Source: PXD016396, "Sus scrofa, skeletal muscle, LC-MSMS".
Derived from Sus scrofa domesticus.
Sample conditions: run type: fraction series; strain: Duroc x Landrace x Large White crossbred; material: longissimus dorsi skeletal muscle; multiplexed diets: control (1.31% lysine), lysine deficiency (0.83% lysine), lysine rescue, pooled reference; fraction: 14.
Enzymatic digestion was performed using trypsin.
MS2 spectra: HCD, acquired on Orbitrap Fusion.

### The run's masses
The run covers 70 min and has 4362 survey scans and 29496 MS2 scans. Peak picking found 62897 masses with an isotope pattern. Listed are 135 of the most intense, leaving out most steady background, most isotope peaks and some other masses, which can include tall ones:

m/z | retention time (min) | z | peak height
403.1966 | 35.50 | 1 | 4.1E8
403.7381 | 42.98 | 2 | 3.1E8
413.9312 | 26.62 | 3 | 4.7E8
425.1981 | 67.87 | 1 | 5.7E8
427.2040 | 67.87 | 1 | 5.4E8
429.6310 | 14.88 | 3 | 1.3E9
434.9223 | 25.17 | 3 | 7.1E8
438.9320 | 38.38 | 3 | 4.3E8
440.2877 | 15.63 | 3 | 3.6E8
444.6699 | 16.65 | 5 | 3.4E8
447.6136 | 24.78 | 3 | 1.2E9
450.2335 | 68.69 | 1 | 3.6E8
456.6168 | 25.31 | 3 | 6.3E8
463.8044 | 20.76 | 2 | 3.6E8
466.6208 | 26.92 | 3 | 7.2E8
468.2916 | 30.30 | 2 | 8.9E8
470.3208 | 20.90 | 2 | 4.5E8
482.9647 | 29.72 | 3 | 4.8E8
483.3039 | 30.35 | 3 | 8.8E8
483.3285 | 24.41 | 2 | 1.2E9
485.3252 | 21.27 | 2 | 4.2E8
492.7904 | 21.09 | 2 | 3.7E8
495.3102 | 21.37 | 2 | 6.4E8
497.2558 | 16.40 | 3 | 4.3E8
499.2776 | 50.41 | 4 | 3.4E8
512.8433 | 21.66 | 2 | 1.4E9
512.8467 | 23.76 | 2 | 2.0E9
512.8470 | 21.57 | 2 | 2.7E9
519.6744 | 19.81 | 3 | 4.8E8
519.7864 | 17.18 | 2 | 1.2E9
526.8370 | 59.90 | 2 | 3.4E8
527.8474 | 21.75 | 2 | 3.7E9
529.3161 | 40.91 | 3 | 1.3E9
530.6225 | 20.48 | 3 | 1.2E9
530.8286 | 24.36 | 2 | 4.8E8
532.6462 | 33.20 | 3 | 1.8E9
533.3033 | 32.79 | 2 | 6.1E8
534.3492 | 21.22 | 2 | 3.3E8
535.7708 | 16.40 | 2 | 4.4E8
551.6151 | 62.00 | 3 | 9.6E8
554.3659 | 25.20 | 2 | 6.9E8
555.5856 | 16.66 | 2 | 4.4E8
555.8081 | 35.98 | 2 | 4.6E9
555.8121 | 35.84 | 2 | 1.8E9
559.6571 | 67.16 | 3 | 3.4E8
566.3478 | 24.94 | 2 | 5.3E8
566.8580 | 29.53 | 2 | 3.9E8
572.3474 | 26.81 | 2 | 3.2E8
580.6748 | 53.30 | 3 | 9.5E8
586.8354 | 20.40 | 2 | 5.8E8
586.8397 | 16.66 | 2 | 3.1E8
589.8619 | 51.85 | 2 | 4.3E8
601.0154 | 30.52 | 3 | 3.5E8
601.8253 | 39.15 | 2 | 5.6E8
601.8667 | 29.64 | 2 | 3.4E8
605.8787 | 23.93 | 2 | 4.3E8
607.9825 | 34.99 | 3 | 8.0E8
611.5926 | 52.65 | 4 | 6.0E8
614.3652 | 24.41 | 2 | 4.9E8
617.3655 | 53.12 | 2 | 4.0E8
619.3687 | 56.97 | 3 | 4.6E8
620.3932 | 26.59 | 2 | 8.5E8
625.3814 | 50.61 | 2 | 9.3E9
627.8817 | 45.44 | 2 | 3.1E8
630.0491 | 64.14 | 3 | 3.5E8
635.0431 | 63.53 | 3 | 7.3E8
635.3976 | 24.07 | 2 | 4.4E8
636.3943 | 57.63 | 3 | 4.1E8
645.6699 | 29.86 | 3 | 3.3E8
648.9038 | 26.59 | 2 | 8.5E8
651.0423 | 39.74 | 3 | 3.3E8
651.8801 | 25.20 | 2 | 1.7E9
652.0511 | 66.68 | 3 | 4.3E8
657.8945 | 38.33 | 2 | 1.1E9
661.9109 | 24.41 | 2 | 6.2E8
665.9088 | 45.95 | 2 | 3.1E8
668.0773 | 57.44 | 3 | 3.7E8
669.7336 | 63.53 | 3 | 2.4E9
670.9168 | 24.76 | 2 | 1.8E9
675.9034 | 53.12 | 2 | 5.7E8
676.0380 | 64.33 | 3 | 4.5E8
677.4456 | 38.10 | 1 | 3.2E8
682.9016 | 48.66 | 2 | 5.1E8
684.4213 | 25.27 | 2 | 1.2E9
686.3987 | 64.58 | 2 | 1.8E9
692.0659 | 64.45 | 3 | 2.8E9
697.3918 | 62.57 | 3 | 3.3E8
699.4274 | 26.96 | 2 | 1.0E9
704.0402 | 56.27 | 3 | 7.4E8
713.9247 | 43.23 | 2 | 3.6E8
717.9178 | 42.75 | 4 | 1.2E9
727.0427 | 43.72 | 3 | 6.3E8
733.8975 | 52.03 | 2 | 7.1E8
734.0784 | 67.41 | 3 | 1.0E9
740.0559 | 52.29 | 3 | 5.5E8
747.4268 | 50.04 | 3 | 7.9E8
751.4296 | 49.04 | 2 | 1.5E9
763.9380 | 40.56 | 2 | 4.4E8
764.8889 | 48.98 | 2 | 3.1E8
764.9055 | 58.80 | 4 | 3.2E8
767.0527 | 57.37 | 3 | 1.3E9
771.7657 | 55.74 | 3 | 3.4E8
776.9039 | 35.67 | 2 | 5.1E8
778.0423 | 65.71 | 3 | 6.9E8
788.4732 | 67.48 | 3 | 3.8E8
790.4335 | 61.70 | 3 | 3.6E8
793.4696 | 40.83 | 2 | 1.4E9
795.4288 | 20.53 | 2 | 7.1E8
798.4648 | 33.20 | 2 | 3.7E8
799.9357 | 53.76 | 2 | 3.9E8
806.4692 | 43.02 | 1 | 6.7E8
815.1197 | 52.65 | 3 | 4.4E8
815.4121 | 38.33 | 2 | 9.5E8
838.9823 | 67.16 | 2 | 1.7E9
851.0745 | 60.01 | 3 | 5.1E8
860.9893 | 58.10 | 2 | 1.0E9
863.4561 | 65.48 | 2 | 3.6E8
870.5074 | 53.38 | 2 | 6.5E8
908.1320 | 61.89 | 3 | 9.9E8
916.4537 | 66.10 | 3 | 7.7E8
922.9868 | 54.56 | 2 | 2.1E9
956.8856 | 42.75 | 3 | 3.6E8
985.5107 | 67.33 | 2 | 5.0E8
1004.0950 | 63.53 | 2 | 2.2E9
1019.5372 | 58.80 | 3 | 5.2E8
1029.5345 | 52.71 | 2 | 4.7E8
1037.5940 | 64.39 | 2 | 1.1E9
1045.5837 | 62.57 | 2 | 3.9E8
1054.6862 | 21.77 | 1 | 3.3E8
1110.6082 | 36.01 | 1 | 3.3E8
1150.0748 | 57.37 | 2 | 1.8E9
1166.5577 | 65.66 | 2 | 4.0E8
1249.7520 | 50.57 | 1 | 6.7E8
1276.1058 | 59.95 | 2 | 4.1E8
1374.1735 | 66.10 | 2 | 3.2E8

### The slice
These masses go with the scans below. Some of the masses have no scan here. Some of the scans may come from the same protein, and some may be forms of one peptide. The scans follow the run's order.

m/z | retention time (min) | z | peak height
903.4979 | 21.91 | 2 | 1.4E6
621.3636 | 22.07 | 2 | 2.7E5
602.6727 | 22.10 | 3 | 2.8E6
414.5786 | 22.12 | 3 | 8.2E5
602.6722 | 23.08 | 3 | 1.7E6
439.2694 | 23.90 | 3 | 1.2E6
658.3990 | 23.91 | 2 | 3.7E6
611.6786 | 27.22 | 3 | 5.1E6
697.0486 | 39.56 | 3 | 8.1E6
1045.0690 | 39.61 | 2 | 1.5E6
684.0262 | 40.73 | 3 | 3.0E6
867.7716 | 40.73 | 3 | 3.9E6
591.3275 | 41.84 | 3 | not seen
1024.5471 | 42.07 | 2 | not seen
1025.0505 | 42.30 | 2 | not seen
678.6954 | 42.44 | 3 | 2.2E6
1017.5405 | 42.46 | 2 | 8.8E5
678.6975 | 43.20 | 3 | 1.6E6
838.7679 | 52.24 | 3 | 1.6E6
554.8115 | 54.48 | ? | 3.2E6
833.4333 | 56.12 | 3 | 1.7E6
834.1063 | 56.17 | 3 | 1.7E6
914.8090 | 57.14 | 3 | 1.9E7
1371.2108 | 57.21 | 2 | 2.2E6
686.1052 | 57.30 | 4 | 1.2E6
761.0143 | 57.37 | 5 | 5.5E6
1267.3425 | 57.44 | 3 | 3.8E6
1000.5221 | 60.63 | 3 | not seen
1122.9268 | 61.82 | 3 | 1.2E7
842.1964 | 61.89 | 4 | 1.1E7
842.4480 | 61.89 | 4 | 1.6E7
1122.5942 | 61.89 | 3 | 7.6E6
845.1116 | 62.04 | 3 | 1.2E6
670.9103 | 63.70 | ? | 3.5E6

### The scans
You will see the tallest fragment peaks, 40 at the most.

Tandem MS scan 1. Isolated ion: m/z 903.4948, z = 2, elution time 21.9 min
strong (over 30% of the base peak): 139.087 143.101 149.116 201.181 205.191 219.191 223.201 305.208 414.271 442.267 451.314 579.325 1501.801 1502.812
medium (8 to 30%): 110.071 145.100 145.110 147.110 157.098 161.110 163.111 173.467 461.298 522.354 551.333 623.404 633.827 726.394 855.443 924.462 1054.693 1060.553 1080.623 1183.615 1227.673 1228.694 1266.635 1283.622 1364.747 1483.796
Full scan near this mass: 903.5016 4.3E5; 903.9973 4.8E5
Putative peptide: [iTRAQ8plex]-HHFESLQTAK[iTRAQ8plex] - fairly high, 90%
From: a variant or close relative of Myc box-dependent-interacting protein 1 isoform X10 (A0A480SLK3)
Identified fragments: y1 at 451.31 | y2 at 522.35 | y3 at 623.40 | y7 at 1080.62 | y8 at 1227.67 | y9 at 1364.75 | b1 at 442.27 | b2 at 579.33 | b3 at 726.39 | b4 at 855.44 | b7 at 1183.62 | b5-H2O at 924.46 | b8-H2O at 1266.64 | b8-H2O++ at 633.83 | a1 at 414.27 | a2 at 551.33 | Imm-H at 110.07

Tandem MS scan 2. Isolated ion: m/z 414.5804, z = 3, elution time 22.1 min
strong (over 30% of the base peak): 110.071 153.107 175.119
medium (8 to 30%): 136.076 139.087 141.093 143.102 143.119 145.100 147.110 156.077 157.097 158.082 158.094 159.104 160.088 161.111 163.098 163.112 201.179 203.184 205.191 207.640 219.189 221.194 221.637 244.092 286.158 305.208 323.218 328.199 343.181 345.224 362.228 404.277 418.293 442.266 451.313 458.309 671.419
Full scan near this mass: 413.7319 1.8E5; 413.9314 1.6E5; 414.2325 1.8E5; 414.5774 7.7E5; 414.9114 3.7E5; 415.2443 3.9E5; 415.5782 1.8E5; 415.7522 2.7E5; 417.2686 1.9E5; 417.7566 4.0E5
Putative peptide: [iTRAQ8plex]-HENVIGIR - high, 99%
From: Mitogen-activated protein kinase (MAPK3, A0A8D1T9C9)
Identified fragments: y1 at 175.12 | y3 at 345.22 | y4 at 458.31 | y6 at 671.42 | b1 at 442.27 | b1++ at 221.64 | b2++ at 286.16 | b3++ at 343.18 | y1-NH3 at 158.09 | y3-NH3 at 328.20 | Imm-H at 110.07

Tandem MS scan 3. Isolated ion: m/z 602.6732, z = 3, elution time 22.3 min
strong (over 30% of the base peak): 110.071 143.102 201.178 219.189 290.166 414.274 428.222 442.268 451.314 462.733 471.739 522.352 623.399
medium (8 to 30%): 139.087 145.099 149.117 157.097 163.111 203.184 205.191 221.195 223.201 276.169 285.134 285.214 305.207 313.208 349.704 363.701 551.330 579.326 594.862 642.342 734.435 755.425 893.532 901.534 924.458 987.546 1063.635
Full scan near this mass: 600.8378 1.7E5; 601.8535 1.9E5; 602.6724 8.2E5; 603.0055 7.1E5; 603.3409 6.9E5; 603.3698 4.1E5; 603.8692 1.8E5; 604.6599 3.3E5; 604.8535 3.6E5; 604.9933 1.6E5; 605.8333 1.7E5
Same neutral mass as scan 1, at another charge and at about the same time. Recurring here: that scan's b1, b2, y1, y2 and y3.
Putative peptide: [iTRAQ8plex]-HHFESLQTAK[iTRAQ8plex] - high, 99%
From: a variant or close relative of Myc box-dependent-interacting protein 1 isoform X10 (A0A480SLK3)
Identified fragments: y1 at 451.31 | y2 at 522.35 | y3 at 623.40 | b1 at 442.27 | b2 at 579.33 | b2++ at 290.17 | b3++ at 363.70 | b4++ at 428.22 | b5++ at 471.74 | y4-NH3 at 734.44 | b5-H2O at 924.46 | b5-H2O++ at 462.73 | a1 at 414.27 | a2 at 551.33 | internal HF at 285.13 | Imm-H at 110.07

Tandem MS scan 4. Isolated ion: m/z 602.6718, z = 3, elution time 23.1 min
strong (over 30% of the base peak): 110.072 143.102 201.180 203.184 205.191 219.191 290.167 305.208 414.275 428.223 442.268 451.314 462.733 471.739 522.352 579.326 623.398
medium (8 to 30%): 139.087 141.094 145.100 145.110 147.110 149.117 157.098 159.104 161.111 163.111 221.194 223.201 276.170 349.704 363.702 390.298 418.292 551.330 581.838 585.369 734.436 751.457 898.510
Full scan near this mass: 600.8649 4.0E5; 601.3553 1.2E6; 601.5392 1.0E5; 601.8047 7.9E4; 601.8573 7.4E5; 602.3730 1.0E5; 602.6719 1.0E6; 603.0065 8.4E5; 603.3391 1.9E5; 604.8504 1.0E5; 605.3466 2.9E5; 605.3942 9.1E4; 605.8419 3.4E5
The same precursor as scan 3. Shared peaks include scan 3's b2, b2++, b3++, b4++, b5++, y1, y2 and y3.
Putative peptide: [iTRAQ8plex]-HHFESLQTAK[iTRAQ8plex] - high, 99%
From: a variant or close relative of Myc box-dependent-interacting protein 1 isoform X10 (A0A480SLK3)
Identified fragments: y1 at 451.31 | y2 at 522.35 | y3 at 623.40 | y4 at 751.46 | b1 at 442.27 | b2 at 579.33 | b2++ at 290.17 | b3++ at 363.70 | b4++ at 428.22 | b5++ at 471.74 | y4-NH3 at 734.44 | b5-H2O++ at 462.73 | a1 at 414.28 | a2 at 551.33 | Imm-H at 110.07

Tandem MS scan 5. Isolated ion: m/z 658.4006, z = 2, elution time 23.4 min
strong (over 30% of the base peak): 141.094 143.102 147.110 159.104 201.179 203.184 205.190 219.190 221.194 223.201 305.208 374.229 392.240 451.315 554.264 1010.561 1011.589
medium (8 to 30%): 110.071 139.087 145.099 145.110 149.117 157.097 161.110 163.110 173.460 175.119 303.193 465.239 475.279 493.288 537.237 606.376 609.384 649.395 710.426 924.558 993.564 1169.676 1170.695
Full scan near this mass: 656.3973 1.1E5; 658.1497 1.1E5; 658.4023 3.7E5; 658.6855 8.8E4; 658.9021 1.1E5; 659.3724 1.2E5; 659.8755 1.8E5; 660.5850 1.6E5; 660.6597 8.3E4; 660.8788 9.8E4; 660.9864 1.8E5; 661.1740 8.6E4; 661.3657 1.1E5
Putative peptide: [iTRAQ8plex]-STLTGTK[iTRAQ8plex] - high, 99%
From: Perilipin 4 (A0A8D1S7A4)
Identified fragments: y1 at 451.32 | y3 at 609.38 | y4 at 710.43 | y6 at 924.56 | b1 at 392.24 | b2 at 493.29 | b3 at 606.38 | b2-H2O at 475.28 | p-H2O++ at 649.40 | intact tag at 305.21

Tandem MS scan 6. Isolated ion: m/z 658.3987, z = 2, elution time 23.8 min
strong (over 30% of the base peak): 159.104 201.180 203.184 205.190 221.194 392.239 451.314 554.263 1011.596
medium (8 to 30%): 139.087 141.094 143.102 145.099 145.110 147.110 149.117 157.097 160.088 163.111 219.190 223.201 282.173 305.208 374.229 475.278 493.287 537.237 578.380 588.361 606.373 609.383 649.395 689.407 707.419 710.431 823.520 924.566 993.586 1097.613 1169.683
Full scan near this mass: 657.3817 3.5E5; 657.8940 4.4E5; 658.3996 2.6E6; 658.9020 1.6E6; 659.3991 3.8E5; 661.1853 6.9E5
The same precursor as scan 5 and at about the same time. Recurring here: that scan's b1, b2, b3, y1, y3, y4 and y6.
Putative peptide: [iTRAQ8plex]-STLTGTK[iTRAQ8plex] - high, 99%
From: Perilipin 4 (A0A8D1S7A4)
Identified fragments: y1 at 451.31 | y3 at 609.38 | y4 at 710.43 | y5 at 823.52 | y6 at 924.57 | b1 at 392.24 | b2 at 493.29 | b3 at 606.37 | b4 at 707.42 | b2-H2O at 475.28 | b3-H2O at 588.36 | b4-H2O at 689.41 | a3 at 578.38 | p-H2O++ at 649.40 | intact tag at 305.21

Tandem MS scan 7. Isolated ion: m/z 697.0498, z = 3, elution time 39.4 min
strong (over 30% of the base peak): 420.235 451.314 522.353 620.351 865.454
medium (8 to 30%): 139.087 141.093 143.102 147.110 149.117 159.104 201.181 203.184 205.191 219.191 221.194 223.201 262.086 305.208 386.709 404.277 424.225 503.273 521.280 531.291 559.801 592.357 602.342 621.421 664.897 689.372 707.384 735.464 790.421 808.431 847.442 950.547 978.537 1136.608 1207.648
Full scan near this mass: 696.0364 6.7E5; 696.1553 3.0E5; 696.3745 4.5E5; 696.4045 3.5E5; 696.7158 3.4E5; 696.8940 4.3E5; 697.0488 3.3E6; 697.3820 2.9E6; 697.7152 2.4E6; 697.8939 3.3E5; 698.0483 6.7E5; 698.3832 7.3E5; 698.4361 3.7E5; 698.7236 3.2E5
Putative peptide: [iTRAQ8plex]-DTVSTGLTGAM[Oxidation]NVAK[iTRAQ8plex] - high, 99%
From: Perilipin 4 (A0A8D1S7A4)
Identified fragments: y1 at 451.31 | y2 at 522.35 | y3 at 621.42 | y4 at 735.46 | b1 at 420.24 | b2 at 521.28 | b3 at 620.35 | b4 at 707.38 | b5 at 808.43 | b6 at 865.45 | b7 at 978.54 | b9 at 1136.61 | b10 at 1207.65 | b2-H2O at 503.27 | b3-H2O at 602.34 | b4-H2O at 689.37 | b5-H2O at 790.42 | b6-H2O at 847.44 | a3 at 592.36 | a7 at 950.55 | internal M[Oxidation]N at 262.09

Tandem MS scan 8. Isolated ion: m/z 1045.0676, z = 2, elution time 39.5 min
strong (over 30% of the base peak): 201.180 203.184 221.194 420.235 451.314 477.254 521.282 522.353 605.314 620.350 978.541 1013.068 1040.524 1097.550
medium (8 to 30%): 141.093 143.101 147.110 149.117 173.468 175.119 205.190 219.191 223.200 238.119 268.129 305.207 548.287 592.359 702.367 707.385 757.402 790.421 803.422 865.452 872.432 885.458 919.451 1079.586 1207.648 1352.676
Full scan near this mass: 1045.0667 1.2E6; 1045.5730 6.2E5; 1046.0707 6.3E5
Putative peptide: [iTRAQ8plex]-DTVSTGLTGAVNM[Oxidation]AK[iTRAQ8plex] - medium, 70% or [iTRAQ8plex]-DTVSTGLTGAM[Oxidation]NVAK[iTRAQ8plex] - very low, 15%
More than one sequence is compatible with the scan.
Identified fragments (top candidate): y1 at 451.31 | y2 at 522.35 | b1 at 420.24 | b2 at 521.28 | b3 at 620.35 | b4 at 707.39 | b6 at 865.45 | b7 at 978.54 | b8 at 1079.59 | b10 at 1207.65 | b5-H2O at 790.42 | a3 at 592.36 | p-CH4SO++ at 1013.07

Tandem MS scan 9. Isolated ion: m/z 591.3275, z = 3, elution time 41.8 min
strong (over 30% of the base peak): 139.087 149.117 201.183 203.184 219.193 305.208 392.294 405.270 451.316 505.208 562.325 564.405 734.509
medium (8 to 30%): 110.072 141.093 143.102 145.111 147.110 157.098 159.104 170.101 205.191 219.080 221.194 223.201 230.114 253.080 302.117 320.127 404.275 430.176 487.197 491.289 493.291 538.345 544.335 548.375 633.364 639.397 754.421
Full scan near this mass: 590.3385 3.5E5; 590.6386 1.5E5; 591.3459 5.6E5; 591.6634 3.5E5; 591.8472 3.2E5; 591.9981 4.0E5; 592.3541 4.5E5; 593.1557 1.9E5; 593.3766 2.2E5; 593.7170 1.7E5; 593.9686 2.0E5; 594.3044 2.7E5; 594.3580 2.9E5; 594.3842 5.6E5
Putative peptide: [iTRAQ8plex]-WAAQGSLDTSK[iTRAQ8plex] - high, 99%
From: Perilipin 4 (A0A8D1S7A4)
Identified fragments: y1 at 451.32 | y2 at 538.35 | y3 at 639.40 | y4 at 754.42 | b1 at 491.29 | b2 at 562.33 | b3 at 633.36

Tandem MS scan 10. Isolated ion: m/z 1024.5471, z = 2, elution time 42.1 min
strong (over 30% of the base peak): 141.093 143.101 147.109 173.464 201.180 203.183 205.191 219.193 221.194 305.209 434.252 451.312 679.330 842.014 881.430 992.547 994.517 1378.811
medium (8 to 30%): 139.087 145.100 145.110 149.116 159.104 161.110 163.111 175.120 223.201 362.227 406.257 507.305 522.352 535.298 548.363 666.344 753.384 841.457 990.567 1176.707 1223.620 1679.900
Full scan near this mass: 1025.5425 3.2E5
Putative peptide: [iTRAQ8plex]-ETMSAGLTGAM[Oxidation]GVAK[iTRAQ8plex] - high, 99%
From: Perilipin 4 (A0A8D1S7A4)
Identified fragments: y1 at 451.31 | y2 at 522.35 | b1 at 434.25 | b2 at 535.30 | b3 at 666.34 | b4 at 753.38 | b6 at 881.43 | b7 at 994.52 | b10 at 1223.62 | a1 at 406.26 | a2 at 507.31 | p-CH4SO++ at 992.55

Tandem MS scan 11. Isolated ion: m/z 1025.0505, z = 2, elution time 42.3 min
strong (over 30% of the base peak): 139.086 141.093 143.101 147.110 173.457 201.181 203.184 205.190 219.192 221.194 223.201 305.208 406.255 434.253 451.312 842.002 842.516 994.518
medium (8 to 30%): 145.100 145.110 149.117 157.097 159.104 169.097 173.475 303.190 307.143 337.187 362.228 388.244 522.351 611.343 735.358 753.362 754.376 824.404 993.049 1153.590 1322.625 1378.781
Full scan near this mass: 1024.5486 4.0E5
Putative peptide: [iTRAQ8plex]-ETMSAGLTGAM[Oxidation]GVAK[iTRAQ8plex] as its M+1 isotope - fairly high, 90%
From: Perilipin 4 (A0A8D1S7A4)
Identified fragments: y1 at 451.31 | y2 at 522.35 | b1 at 434.25 | b4 at 753.36 | b5 at 824.40 | b7 at 994.52 | b4-H2O at 735.36 | a1 at 406.26 | intact tag at 305.21

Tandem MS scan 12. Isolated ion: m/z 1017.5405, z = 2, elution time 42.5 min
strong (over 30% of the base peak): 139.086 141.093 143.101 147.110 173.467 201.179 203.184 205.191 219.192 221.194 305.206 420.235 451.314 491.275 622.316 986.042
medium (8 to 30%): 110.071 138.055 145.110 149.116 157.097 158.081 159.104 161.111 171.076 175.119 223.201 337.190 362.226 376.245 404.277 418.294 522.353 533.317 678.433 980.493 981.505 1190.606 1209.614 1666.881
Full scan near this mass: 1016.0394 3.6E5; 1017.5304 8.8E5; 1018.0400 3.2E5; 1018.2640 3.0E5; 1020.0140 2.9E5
Putative peptide: [iTRAQ8plex]-DAMSTGLTGAM[Oxidation]GVAK[iTRAQ8plex] - high, 99%
From: Perilipin 4 (A0A8D1S7A4)
Identified fragments: y1 at 451.31 | y2 at 522.35 | y4 at 678.43 | b1 at 420.24 | b2 at 491.28 | b3 at 622.32 | b7 at 980.49 | b10 at 1209.61

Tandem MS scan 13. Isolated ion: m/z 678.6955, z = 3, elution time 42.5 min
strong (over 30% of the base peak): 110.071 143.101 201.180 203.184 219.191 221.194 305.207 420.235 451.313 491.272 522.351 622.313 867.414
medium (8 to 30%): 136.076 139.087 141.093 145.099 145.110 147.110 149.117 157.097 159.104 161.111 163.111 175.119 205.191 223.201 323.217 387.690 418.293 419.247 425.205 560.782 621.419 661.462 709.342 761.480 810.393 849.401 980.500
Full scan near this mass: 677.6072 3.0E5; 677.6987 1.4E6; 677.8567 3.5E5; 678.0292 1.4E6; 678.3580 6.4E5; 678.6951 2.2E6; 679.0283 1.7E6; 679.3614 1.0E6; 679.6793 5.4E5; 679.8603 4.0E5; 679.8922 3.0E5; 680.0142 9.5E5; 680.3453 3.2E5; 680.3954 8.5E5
The same neutral mass as scan 12, in a different charge state and at about the same time. Shared peaks include that scan's b1, b2, b3, b7, y1 and y2.
Putative peptide: [iTRAQ8plex]-DAMSTGLTGAM[Oxidation]GVAK[iTRAQ8plex] - high, 99%
From: Perilipin 4 (A0A8D1S7A4)
Identified fragments: y1 at 451.31 | y2 at 522.35 | y3 at 621.42 | b1 at 420.24 | b2 at 491.27 | b3 at 622.31 | b4 at 709.34 | b5 at 810.39 | b6 at 867.41 | b7 at 980.50 | y5-CH4SO at 761.48 | b6-H2O at 849.40

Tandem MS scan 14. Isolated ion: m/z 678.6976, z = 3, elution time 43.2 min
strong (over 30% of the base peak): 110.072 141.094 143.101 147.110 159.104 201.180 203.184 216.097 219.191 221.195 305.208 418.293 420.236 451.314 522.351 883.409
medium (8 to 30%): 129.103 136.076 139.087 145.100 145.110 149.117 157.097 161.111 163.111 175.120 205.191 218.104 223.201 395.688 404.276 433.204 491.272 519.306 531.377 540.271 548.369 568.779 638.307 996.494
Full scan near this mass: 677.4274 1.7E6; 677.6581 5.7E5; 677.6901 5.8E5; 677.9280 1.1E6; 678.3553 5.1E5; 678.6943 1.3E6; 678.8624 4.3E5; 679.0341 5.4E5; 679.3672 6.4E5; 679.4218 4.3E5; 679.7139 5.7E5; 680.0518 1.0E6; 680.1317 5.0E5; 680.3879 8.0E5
The same neutral mass as scan 12, at another charge. A modification may sit on another residue here, which would move the fragments between the two sites. Recurring here: that scan's b1, b2, y1 and y2.
Putative peptide: [iTRAQ8plex]-DAM[Oxidation]STGLTGAMGVAK[iTRAQ8plex] - high, 99%
From: Perilipin 4 (A0A8D1S7A4)
Identified fragments: y1 at 451.31 | y2 at 522.35 | b1 at 420.24 | b2 at 491.27 | b3 at 638.31 | b6 at 883.41 | b7 at 996.49 | intact tag at 305.21

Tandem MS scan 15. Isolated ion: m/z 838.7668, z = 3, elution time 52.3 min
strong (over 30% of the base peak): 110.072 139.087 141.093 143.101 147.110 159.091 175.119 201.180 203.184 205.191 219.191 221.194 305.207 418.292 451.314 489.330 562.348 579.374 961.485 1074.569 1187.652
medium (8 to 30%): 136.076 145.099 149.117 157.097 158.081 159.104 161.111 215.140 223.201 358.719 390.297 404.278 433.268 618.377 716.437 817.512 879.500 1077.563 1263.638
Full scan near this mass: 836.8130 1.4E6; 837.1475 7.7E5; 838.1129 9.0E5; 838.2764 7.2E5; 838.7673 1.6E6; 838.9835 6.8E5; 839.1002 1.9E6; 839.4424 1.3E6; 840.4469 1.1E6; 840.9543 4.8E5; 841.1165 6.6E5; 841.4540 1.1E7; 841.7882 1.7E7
Putative peptide: [iTRAQ8plex]-IAENNDLLWM[Oxidation]DYHQK[iTRAQ8plex] - high, 99%
From: Myc box-dependent-interacting protein 1 isoform X10 (A0A480SLK3)
Identified fragments: y1 at 451.31 | y2 at 579.37 | y3 at 716.44 | y3++ at 358.72 | y4 at 879.50 | b1 at 418.29 | b2 at 489.33 | b3 at 618.38 | b6 at 961.49 | b7 at 1074.57 | b8 at 1187.65 | y2-NH3 at 562.35 | y6-CH4SO at 1077.56 | y7-CH4SO at 1263.64 | a1 at 390.30 | Imm-H at 110.07 | Imm-Y at 136.08 | Imm-W at 159.09

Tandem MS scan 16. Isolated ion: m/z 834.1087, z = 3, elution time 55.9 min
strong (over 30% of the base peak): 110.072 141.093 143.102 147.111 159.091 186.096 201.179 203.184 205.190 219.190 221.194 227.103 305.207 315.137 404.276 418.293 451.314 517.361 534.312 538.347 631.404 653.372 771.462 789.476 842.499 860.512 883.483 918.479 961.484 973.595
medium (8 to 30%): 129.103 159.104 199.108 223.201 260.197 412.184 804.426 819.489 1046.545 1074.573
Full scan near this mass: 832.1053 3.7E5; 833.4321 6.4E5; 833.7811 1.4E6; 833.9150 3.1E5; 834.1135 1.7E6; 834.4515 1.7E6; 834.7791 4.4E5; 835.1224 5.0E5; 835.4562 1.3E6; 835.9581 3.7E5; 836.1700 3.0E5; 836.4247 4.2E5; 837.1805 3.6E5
Putative peptide: [iTRAQ8plex]-IAENNDLLWMDYHQK[iTRAQ8plex] as its M+2 isotope - very low, 30%
From: Myc box-dependent-interacting protein 1 isoform X10 (A0A480SLK3), if the peptide is right
Identified fragments: y1 at 451.31 | b1 at 418.29 | b6 at 961.48 | b7 at 1074.57 | Imm-H at 110.07 | Imm-W at 159.09

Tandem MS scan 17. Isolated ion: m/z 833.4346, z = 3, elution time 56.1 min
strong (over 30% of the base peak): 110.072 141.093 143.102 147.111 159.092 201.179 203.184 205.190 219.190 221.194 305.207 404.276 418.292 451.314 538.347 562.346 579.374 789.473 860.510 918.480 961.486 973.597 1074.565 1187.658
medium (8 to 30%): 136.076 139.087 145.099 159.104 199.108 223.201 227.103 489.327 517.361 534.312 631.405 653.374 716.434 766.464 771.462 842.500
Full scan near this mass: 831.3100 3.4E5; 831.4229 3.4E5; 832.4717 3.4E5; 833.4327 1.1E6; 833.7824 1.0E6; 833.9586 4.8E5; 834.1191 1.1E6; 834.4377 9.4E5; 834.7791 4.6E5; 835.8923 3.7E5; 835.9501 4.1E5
Compared with scan 15, this peptide measures about 16.00 Da lighter. The peaks in common include that scan's b1, b2, b6, b7, b8, y1, y2 and y3.
Putative peptide: [iTRAQ8plex]-IAENNDLLWMDYHQK[iTRAQ8plex] - high, 99%
From: Myc box-dependent-interacting protein 1 isoform X10 (A0A480SLK3)
Identified fragments: y1 at 451.31 | y2 at 579.37 | y3 at 716.43 | b1 at 418.29 | b2 at 489.33 | b6 at 961.49 | b7 at 1074.57 | b8 at 1187.66 | y2-NH3 at 562.35 | Imm-H at 110.07 | Imm-Y at 136.08 | Imm-W at 159.09

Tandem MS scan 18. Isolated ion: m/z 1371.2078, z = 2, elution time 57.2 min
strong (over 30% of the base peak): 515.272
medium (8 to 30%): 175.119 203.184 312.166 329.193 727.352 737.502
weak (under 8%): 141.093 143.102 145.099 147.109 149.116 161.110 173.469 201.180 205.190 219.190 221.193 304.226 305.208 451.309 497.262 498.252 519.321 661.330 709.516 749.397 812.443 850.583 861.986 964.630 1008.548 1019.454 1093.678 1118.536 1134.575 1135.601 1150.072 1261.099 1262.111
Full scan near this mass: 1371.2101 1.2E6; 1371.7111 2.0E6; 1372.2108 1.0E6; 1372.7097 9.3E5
Putative peptide: [iTRAQ8plex]-K[iTRAQ8plex]LNEC[Carbamidomethyl]LQEVYEPDWPGR - high, 99%
From: Myc box-dependent-interacting protein 1 isoform X10 (A0A480SLK3)
Identified fragments: y1 at 175.12 | y3 at 329.19 | y4 at 515.27 | y6 at 727.35 | y8 at 1019.45 | y9 at 1118.54 | b1 at 737.50 | b2 at 850.58 | b3 at 964.63 | b4 at 1093.68 | b8++ at 812.44 | b9++ at 861.99 | y3-NH3 at 312.17 | y4-H2O at 497.26 | y4-NH3 at 498.25 | a1 at 709.52

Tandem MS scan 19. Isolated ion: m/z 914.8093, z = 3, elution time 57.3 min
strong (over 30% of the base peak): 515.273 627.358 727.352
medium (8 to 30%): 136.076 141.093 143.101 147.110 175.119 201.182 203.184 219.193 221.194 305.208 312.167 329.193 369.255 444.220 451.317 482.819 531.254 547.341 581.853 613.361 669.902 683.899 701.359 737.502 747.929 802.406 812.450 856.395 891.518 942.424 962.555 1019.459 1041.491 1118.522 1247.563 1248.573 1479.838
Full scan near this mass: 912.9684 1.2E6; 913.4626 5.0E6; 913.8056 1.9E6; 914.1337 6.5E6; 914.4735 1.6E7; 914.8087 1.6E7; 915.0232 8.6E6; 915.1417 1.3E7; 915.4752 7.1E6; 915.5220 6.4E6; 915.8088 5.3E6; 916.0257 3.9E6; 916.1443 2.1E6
Putative peptide: [iTRAQ8plex]-K[iTRAQ8plex]LNEC[Carbamidomethyl]LQEVYEPDWPGR as its M+1 isotope - high, 99%
From: Myc box-dependent-interacting protein 1 isoform X10 (A0A480SLK3)
Identified fragments: y1 at 175.12 | y3 at 329.19 | y4 at 515.27 | y6 at 727.35 | y7 at 856.40 | y8 at 1019.46 | y9 at 1118.52 | y10 at 1247.56 | b1 at 737.50 | b1++ at 369.26 | b3++ at 482.82 | b4++ at 547.34 | b5++ at 627.36 | b6++ at 683.90 | b7++ at 747.93 | b8++ at 812.45 | y3-NH3 at 312.17 | Imm-Y at 136.08 | y10 M+1 at 1248.57

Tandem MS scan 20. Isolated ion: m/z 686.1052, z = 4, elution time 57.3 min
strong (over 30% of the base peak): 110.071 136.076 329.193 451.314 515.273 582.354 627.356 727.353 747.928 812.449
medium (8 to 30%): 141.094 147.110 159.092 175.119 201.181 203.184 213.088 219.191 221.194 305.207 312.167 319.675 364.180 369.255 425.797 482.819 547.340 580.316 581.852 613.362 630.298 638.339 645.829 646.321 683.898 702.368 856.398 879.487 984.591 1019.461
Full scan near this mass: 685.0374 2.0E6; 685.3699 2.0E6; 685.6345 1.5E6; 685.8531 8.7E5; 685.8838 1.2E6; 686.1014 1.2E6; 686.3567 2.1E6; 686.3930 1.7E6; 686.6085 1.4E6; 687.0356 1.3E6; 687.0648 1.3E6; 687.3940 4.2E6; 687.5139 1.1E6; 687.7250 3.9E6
The same neutral mass as scan 18, at another charge and at about the same time. The peaks in common include that scan's b8++, y1, y3, y4, y6 and y8.
Putative peptide: [iTRAQ8plex]-K[iTRAQ8plex]LNEC[Carbamidomethyl]LQEVYEPDWPGR - high, 99%
From: Myc box-dependent-interacting protein 1 isoform X10 (A0A480SLK3)
Identified fragments: y1 at 175.12 | y3 at 329.19 | y4 at 515.27 | y5 at 630.30 | y6 at 727.35 | y6++ at 364.18 | y7 at 856.40 | y8 at 1019.46 | b1++ at 369.26 | b2++ at 425.80 | b3++ at 482.82 | b4++ at 547.34 | b5++ at 627.36 | b6++ at 683.90 | b7++ at 747.93 | b8++ at 812.45 | y3-NH3 at 312.17 | internal PD at 213.09 | Imm-Y at 136.08 | Imm-W at 159.09

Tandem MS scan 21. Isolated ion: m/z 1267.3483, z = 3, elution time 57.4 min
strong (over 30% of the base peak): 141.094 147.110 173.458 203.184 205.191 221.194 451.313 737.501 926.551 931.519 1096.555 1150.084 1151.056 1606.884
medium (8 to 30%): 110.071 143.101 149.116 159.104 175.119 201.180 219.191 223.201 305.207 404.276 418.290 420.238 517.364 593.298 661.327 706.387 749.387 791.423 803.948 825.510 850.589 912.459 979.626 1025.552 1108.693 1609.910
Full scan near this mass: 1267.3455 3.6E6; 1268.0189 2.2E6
Putative peptide: [iTRAQ8plex]-K[iTRAQ8plex]IEPELDGSSPVTSHDSSTN[Deamidated]GLINFIK[iTRAQ8plex] as its M+1 isotope - low, 55%
From: Glucose-6-phosphate isomerase (GPI, P08059), if the peptide is right
Identified fragments: y1 at 451.31 | y4 at 825.51 | y7 at 1108.69 | b1 at 737.50 | b2 at 850.59 | b3 at 979.63 | Imm-H at 110.07 | intact tag at 305.21

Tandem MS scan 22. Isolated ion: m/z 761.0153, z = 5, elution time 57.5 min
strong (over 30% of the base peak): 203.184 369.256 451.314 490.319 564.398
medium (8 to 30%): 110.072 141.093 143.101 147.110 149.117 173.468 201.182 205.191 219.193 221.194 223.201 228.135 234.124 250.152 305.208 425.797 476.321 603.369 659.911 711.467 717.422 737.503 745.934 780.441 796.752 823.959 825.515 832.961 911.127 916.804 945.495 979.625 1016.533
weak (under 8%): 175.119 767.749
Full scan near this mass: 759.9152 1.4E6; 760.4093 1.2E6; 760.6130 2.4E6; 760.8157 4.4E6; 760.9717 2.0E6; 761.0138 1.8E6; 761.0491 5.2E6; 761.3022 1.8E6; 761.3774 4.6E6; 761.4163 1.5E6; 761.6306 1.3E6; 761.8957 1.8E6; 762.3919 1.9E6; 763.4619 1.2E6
Putative peptide: [iTRAQ8plex]-K[iTRAQ8plex]IEPELDGSSPVTSHDSSTN[Deamidated]GLINFIK[iTRAQ8plex] as its M+2 isotope - medium, 65% or [iTRAQ8plex]-K[iTRAQ8plex]IEPELDGSSPVTSHDSSTNGLINFIK[iTRAQ8plex] as its M+3 isotope - very low, 20%
The extra dalton could be deamidation or an isotope peak.
From: Glucose-6-phosphate isomerase (GPI, P08059)
Identified fragments (top candidate): y1 at 451.31 | y2 at 564.40 | y3 at 711.47 | y4 at 825.52 | b1 at 737.50 | b1++ at 369.26 | b2++ at 425.80 | b3 at 979.63 | b3++ at 490.32 | b5++ at 603.37 | b6++ at 659.91 | b7++ at 717.42 | b8++ at 745.93 | b10++ at 832.96 | b16+++ at 767.75 | b17+++ at 796.75 | b21+++ at 916.80 | b9-H2O++ at 780.44 | b10-H2O++ at 823.96 | b14-NH3++ at 1016.53 | internal IN at 228.14 | Imm-H at 110.07

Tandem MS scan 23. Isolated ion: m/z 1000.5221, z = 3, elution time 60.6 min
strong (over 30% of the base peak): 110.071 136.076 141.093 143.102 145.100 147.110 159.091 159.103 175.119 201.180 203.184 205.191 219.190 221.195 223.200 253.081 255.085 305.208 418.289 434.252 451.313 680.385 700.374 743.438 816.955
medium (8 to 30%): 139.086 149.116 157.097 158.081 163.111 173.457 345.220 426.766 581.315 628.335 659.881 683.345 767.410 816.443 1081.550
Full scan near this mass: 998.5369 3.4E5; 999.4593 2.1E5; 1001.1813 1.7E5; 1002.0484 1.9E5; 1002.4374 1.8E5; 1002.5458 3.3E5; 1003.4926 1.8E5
Putative peptide: [iTRAQ8plex]-EFVSWQQDLEDSVK[iTRAQ8plex]PTQQAR - fairly high, 90%
From: 5'-AMP-activated protein kinase subunit beta-1 (PRKAB2, F1SDB6)
Identified fragments: y1 at 175.12 | y6 at 700.37 | y9++ at 659.88 | b1 at 434.25 | b2 at 581.32 | b3 at 680.39 | b4 at 767.41 | b6 at 1081.55 | y6-NH3 at 683.35 | Imm-W at 159.09 | intact tag at 305.21

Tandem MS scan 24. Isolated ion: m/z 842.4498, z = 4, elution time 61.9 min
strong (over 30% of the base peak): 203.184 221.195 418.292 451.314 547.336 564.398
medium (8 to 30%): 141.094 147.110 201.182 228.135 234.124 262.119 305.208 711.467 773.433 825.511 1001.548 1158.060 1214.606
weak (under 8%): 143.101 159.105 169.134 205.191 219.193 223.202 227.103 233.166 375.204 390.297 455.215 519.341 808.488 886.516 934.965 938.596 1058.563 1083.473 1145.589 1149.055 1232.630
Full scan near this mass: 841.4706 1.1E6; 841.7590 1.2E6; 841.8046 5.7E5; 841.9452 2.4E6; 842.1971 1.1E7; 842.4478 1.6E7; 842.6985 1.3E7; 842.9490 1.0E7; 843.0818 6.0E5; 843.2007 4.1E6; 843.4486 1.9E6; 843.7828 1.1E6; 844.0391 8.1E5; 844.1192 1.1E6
Putative peptide: [iTRAQ8plex]-IEPELDGSSPVTSHDSSTNGLINFIK[iTRAQ8plex] as its M+1 isotope - medium, 80% or [iTRAQ8plex]-IEPELDGSSPVTSHDSSTN[Deamidated]GLINFIK[iTRAQ8plex] - very low, 15%
The extra dalton could be deamidation or an isotope peak.
From: Glucose-6-phosphate isomerase (GPI, P08059)
Identified fragments (top candidate): y1 at 451.31 | y2 at 564.40 | y3 at 711.47 | y4 at 825.51 | y5 at 938.60 | b1 at 418.29 | b2 at 547.34 | b4 at 773.43 | b5 at 886.52 | b6 at 1001.55 | b7 at 1058.56 | b8 at 1145.59 | b9 at 1232.63 | b15++ at 934.97 | b20++ at 1158.06 | b21++ at 1214.61 | y4-NH3 at 808.49 | b20-H2O++ at 1149.06 | a1 at 390.30 | a2 at 519.34 | internal EP at 227.10 | internal IN at 228.14 | internal NF-CO at 234.12 | internal NF at 262.12 | internal INF at 375.20 | internal PELD at 455.22

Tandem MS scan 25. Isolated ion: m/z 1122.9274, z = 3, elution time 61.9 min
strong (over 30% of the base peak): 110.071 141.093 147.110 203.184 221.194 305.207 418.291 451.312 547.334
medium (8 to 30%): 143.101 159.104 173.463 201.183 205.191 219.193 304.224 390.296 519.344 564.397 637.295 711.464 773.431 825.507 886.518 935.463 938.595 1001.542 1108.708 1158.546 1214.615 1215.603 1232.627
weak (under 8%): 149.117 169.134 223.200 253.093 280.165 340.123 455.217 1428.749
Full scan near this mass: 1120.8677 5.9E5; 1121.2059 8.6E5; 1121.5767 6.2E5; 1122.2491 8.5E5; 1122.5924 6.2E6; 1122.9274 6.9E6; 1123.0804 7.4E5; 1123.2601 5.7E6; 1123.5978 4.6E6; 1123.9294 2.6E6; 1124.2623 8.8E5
Putative peptide: [iTRAQ8plex]-IEPELDGSSPVTSHDSSTNGLINFIK[iTRAQ8plex] as its M+1 isotope - medium, 75% or [iTRAQ8plex]-IEPELDGSSPVTSHDSSTN[Deamidated]GLINFIK[iTRAQ8plex] - very low, 25%
The extra dalton could be deamidation or an isotope peak.
From: Glucose-6-phosphate isomerase (GPI, P08059)
Identified fragments (top candidate): y1 at 451.31 | y2 at 564.40 | y3 at 711.46 | y4 at 825.51 | y5 at 938.60 | y7 at 1108.71 | b1 at 418.29 | b2 at 547.33 | b4 at 773.43 | b5 at 886.52 | b6 at 1001.54 | b9 at 1232.63 | b11 at 1428.75 | b21++ at 1214.62 | a1 at 390.30 | a2 at 519.34 | internal HD at 253.09 | internal SHD at 340.12 | internal PVTSHD at 637.30 | Imm-H at 110.07

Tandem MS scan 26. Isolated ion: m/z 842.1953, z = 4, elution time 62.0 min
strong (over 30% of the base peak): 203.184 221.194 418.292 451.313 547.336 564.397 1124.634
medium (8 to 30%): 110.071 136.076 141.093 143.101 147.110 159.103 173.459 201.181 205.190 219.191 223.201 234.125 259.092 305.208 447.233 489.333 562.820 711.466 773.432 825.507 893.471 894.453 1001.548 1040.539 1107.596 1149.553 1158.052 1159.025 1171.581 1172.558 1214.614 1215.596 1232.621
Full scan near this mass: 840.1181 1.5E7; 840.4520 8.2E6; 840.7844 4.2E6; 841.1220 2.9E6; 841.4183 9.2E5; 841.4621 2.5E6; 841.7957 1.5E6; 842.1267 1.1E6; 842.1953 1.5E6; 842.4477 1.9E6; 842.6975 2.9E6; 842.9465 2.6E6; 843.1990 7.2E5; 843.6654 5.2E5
Putative peptide: [iTRAQ8plex]-IEPELDGSSPVTSHDSSTNGLINFIK[iTRAQ8plex] - fairly high, 90%
From: Glucose-6-phosphate isomerase (GPI, P08059)
Identified fragments: y1 at 451.31 | y2 at 564.40 | y3 at 711.47 | y4 at 825.51 | b1 at 418.29 | b2 at 547.34 | b4 at 773.43 | b6 at 1001.55 | b9 at 1232.62 | b20++ at 1158.05 | b21++ at 1214.61 | b7-H2O at 1040.54 | b20-NH3++ at 1149.55 | Imm-H at 110.07 | intact tag at 305.21

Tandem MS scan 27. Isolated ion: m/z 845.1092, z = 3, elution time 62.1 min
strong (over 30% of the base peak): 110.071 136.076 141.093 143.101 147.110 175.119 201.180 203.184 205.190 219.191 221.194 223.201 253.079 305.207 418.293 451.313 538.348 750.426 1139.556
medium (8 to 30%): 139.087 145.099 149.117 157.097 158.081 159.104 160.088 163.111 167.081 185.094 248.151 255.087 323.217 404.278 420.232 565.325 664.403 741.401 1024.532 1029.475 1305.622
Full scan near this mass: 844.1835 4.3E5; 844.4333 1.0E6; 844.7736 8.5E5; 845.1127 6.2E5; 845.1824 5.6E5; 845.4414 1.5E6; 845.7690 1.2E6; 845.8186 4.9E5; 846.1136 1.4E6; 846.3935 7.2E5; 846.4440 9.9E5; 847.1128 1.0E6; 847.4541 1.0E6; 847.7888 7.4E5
Putative peptide: [iTRAQ8plex]-IM[Oxidation]VGSTDDPSLFSLPDSK[iTRAQ8plex] - fairly high, 90%
From: 5'-AMP-activated protein kinase subunit beta-1 (PRKAB2, F1SDB6)
Identified fragments: y1 at 451.31 | y2 at 538.35 | y4 at 750.43 | b1 at 418.29 | b2 at 565.33 | b3 at 664.40 | b7 at 1024.53 | b8 at 1139.56 | b10-H2O at 1305.62

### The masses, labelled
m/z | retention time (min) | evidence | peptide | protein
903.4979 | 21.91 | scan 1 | [iTRAQ8plex]-HHFESLQTAK[iTRAQ8plex] | a variant or close relative of Myc box-dependent-interacting protein 1 isoform X10 (A0A480SLK3)
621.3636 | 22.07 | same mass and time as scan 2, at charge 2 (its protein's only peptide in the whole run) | [iTRAQ8plex]-HENVIGIR | MAPK3 (rests on one peptide)
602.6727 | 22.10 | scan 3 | [iTRAQ8plex]-HHFESLQTAK[iTRAQ8plex] | a variant or close relative of Myc box-dependent-interacting protein 1 isoform X10 (A0A480SLK3)
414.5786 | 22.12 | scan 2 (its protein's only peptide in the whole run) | [iTRAQ8plex]-HENVIGIR | MAPK3 (rests on one peptide)
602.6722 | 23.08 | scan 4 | [iTRAQ8plex]-HHFESLQTAK[iTRAQ8plex] | a variant or close relative of Myc box-dependent-interacting protein 1 isoform X10 (A0A480SLK3)
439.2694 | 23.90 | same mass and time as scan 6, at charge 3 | [iTRAQ8plex]-STLTGTK[iTRAQ8plex] | Perilipin 4 (A0A8D1S7A4)
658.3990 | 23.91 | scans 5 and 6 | [iTRAQ8plex]-STLTGTK[iTRAQ8plex] | Perilipin 4 (A0A8D1S7A4)
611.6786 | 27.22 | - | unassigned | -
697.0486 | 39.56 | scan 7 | [iTRAQ8plex]-DTVSTGLTGAM[Oxidation]NVAK[iTRAQ8plex] | Perilipin 4 (A0A8D1S7A4)
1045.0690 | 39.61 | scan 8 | [iTRAQ8plex]-DTVSTGLTGAVNM[Oxidation]AK[iTRAQ8plex] (uncertain) | -
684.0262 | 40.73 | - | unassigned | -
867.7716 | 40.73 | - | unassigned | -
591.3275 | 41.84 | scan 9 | [iTRAQ8plex]-WAAQGSLDTSK[iTRAQ8plex] | Perilipin 4 (A0A8D1S7A4)
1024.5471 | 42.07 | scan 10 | [iTRAQ8plex]-ETMSAGLTGAM[Oxidation]GVAK[iTRAQ8plex] | Perilipin 4 (A0A8D1S7A4)
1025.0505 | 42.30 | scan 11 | [iTRAQ8plex]-ETMSAGLTGAM[Oxidation]GVAK[iTRAQ8plex] as its M+1 isotope | Perilipin 4 (A0A8D1S7A4)
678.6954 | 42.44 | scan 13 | [iTRAQ8plex]-DAMSTGLTGAM[Oxidation]GVAK[iTRAQ8plex] | Perilipin 4 (A0A8D1S7A4)
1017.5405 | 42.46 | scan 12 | [iTRAQ8plex]-DAMSTGLTGAM[Oxidation]GVAK[iTRAQ8plex] | Perilipin 4 (A0A8D1S7A4)
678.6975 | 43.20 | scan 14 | [iTRAQ8plex]-DAM[Oxidation]STGLTGAMGVAK[iTRAQ8plex] | Perilipin 4 (A0A8D1S7A4)
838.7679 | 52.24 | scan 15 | [iTRAQ8plex]-IAENNDLLWM[Oxidation]DYHQK[iTRAQ8plex] | Myc box-dependent-interacting protein 1 isoform X10 (A0A480SLK3)
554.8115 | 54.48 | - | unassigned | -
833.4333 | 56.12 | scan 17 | [iTRAQ8plex]-IAENNDLLWMDYHQK[iTRAQ8plex] | Myc box-dependent-interacting protein 1 isoform X10 (A0A480SLK3)
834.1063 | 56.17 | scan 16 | [iTRAQ8plex]-IAENNDLLWMDYHQK[iTRAQ8plex] as its M+2 isotope (only a guess) | Myc box-dependent-interacting protein 1 isoform X10 (A0A480SLK3), if the peptide is right
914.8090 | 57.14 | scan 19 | [iTRAQ8plex]-K[iTRAQ8plex]LNEC[Carbamidomethyl]LQEVYEPDWPGR as its M+1 isotope | Myc box-dependent-interacting protein 1 isoform X10 (A0A480SLK3)
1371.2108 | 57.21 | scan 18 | [iTRAQ8plex]-K[iTRAQ8plex]LNEC[Carbamidomethyl]LQEVYEPDWPGR | Myc box-dependent-interacting protein 1 isoform X10 (A0A480SLK3)
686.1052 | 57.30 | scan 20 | [iTRAQ8plex]-K[iTRAQ8plex]LNEC[Carbamidomethyl]LQEVYEPDWPGR | Myc box-dependent-interacting protein 1 isoform X10 (A0A480SLK3)
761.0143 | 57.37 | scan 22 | [iTRAQ8plex]-K[iTRAQ8plex]IEPELDGSSPVTSHDSSTN[Deamidated]GLINFIK[iTRAQ8plex] as its M+2 isotope (uncertain) | GPI
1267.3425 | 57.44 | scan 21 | [iTRAQ8plex]-K[iTRAQ8plex]IEPELDGSSPVTSHDSSTN[Deamidated]GLINFIK[iTRAQ8plex] as its M+1 isotope (uncertain) | GPI, if the peptide is right
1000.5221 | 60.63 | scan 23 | [iTRAQ8plex]-EFVSWQQDLEDSVK[iTRAQ8plex]PTQQAR | PRKAB2
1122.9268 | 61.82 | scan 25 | [iTRAQ8plex]-IEPELDGSSPVTSHDSSTNGLINFIK[iTRAQ8plex] as its M+1 isotope (uncertain) | GPI
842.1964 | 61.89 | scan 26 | [iTRAQ8plex]-IEPELDGSSPVTSHDSSTNGLINFIK[iTRAQ8plex] | GPI
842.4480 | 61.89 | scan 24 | [iTRAQ8plex]-IEPELDGSSPVTSHDSSTNGLINFIK[iTRAQ8plex] as its M+1 isotope (uncertain) | GPI
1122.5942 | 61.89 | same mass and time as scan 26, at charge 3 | [iTRAQ8plex]-IEPELDGSSPVTSHDSSTNGLINFIK[iTRAQ8plex] | GPI
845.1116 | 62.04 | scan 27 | [iTRAQ8plex]-IM[Oxidation]VGSTDDPSLFSLPDSK[iTRAQ8plex] | PRKAB2
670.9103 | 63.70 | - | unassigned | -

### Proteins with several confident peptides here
- Scans 1, 3, 4, 15, 17, 18, 19 and 20: 3 peptides of Myc box-dependent-interacting protein 1 isoform X10 (A0A480SLK3) or of its close relatives. Scan 16 may belong here too.
- Scans 5, 6, 7, 9, 10, 11, 12, 13 and 14: 5 peptides of Perilipin 4 (A0A8D1S7A4). These scans cover residues 156-162, 361-375, 427-441, 790-804 and 1201-1211 of its 1558 residues.
- Scans 22, 24, 25 and 26: 2 peptides of Glucose-6-phosphate isomerase (GPI, P08059). These scans cover residues 524-550 of its 558 residues. Scan 21 may belong here too.
- Scans 23 and 27: 2 peptides of 5'-AMP-activated protein kinase subunit beta-1 (PRKAB2, F1SDB6). These scans cover residues 35-52 and 58-77 of its 272 residues.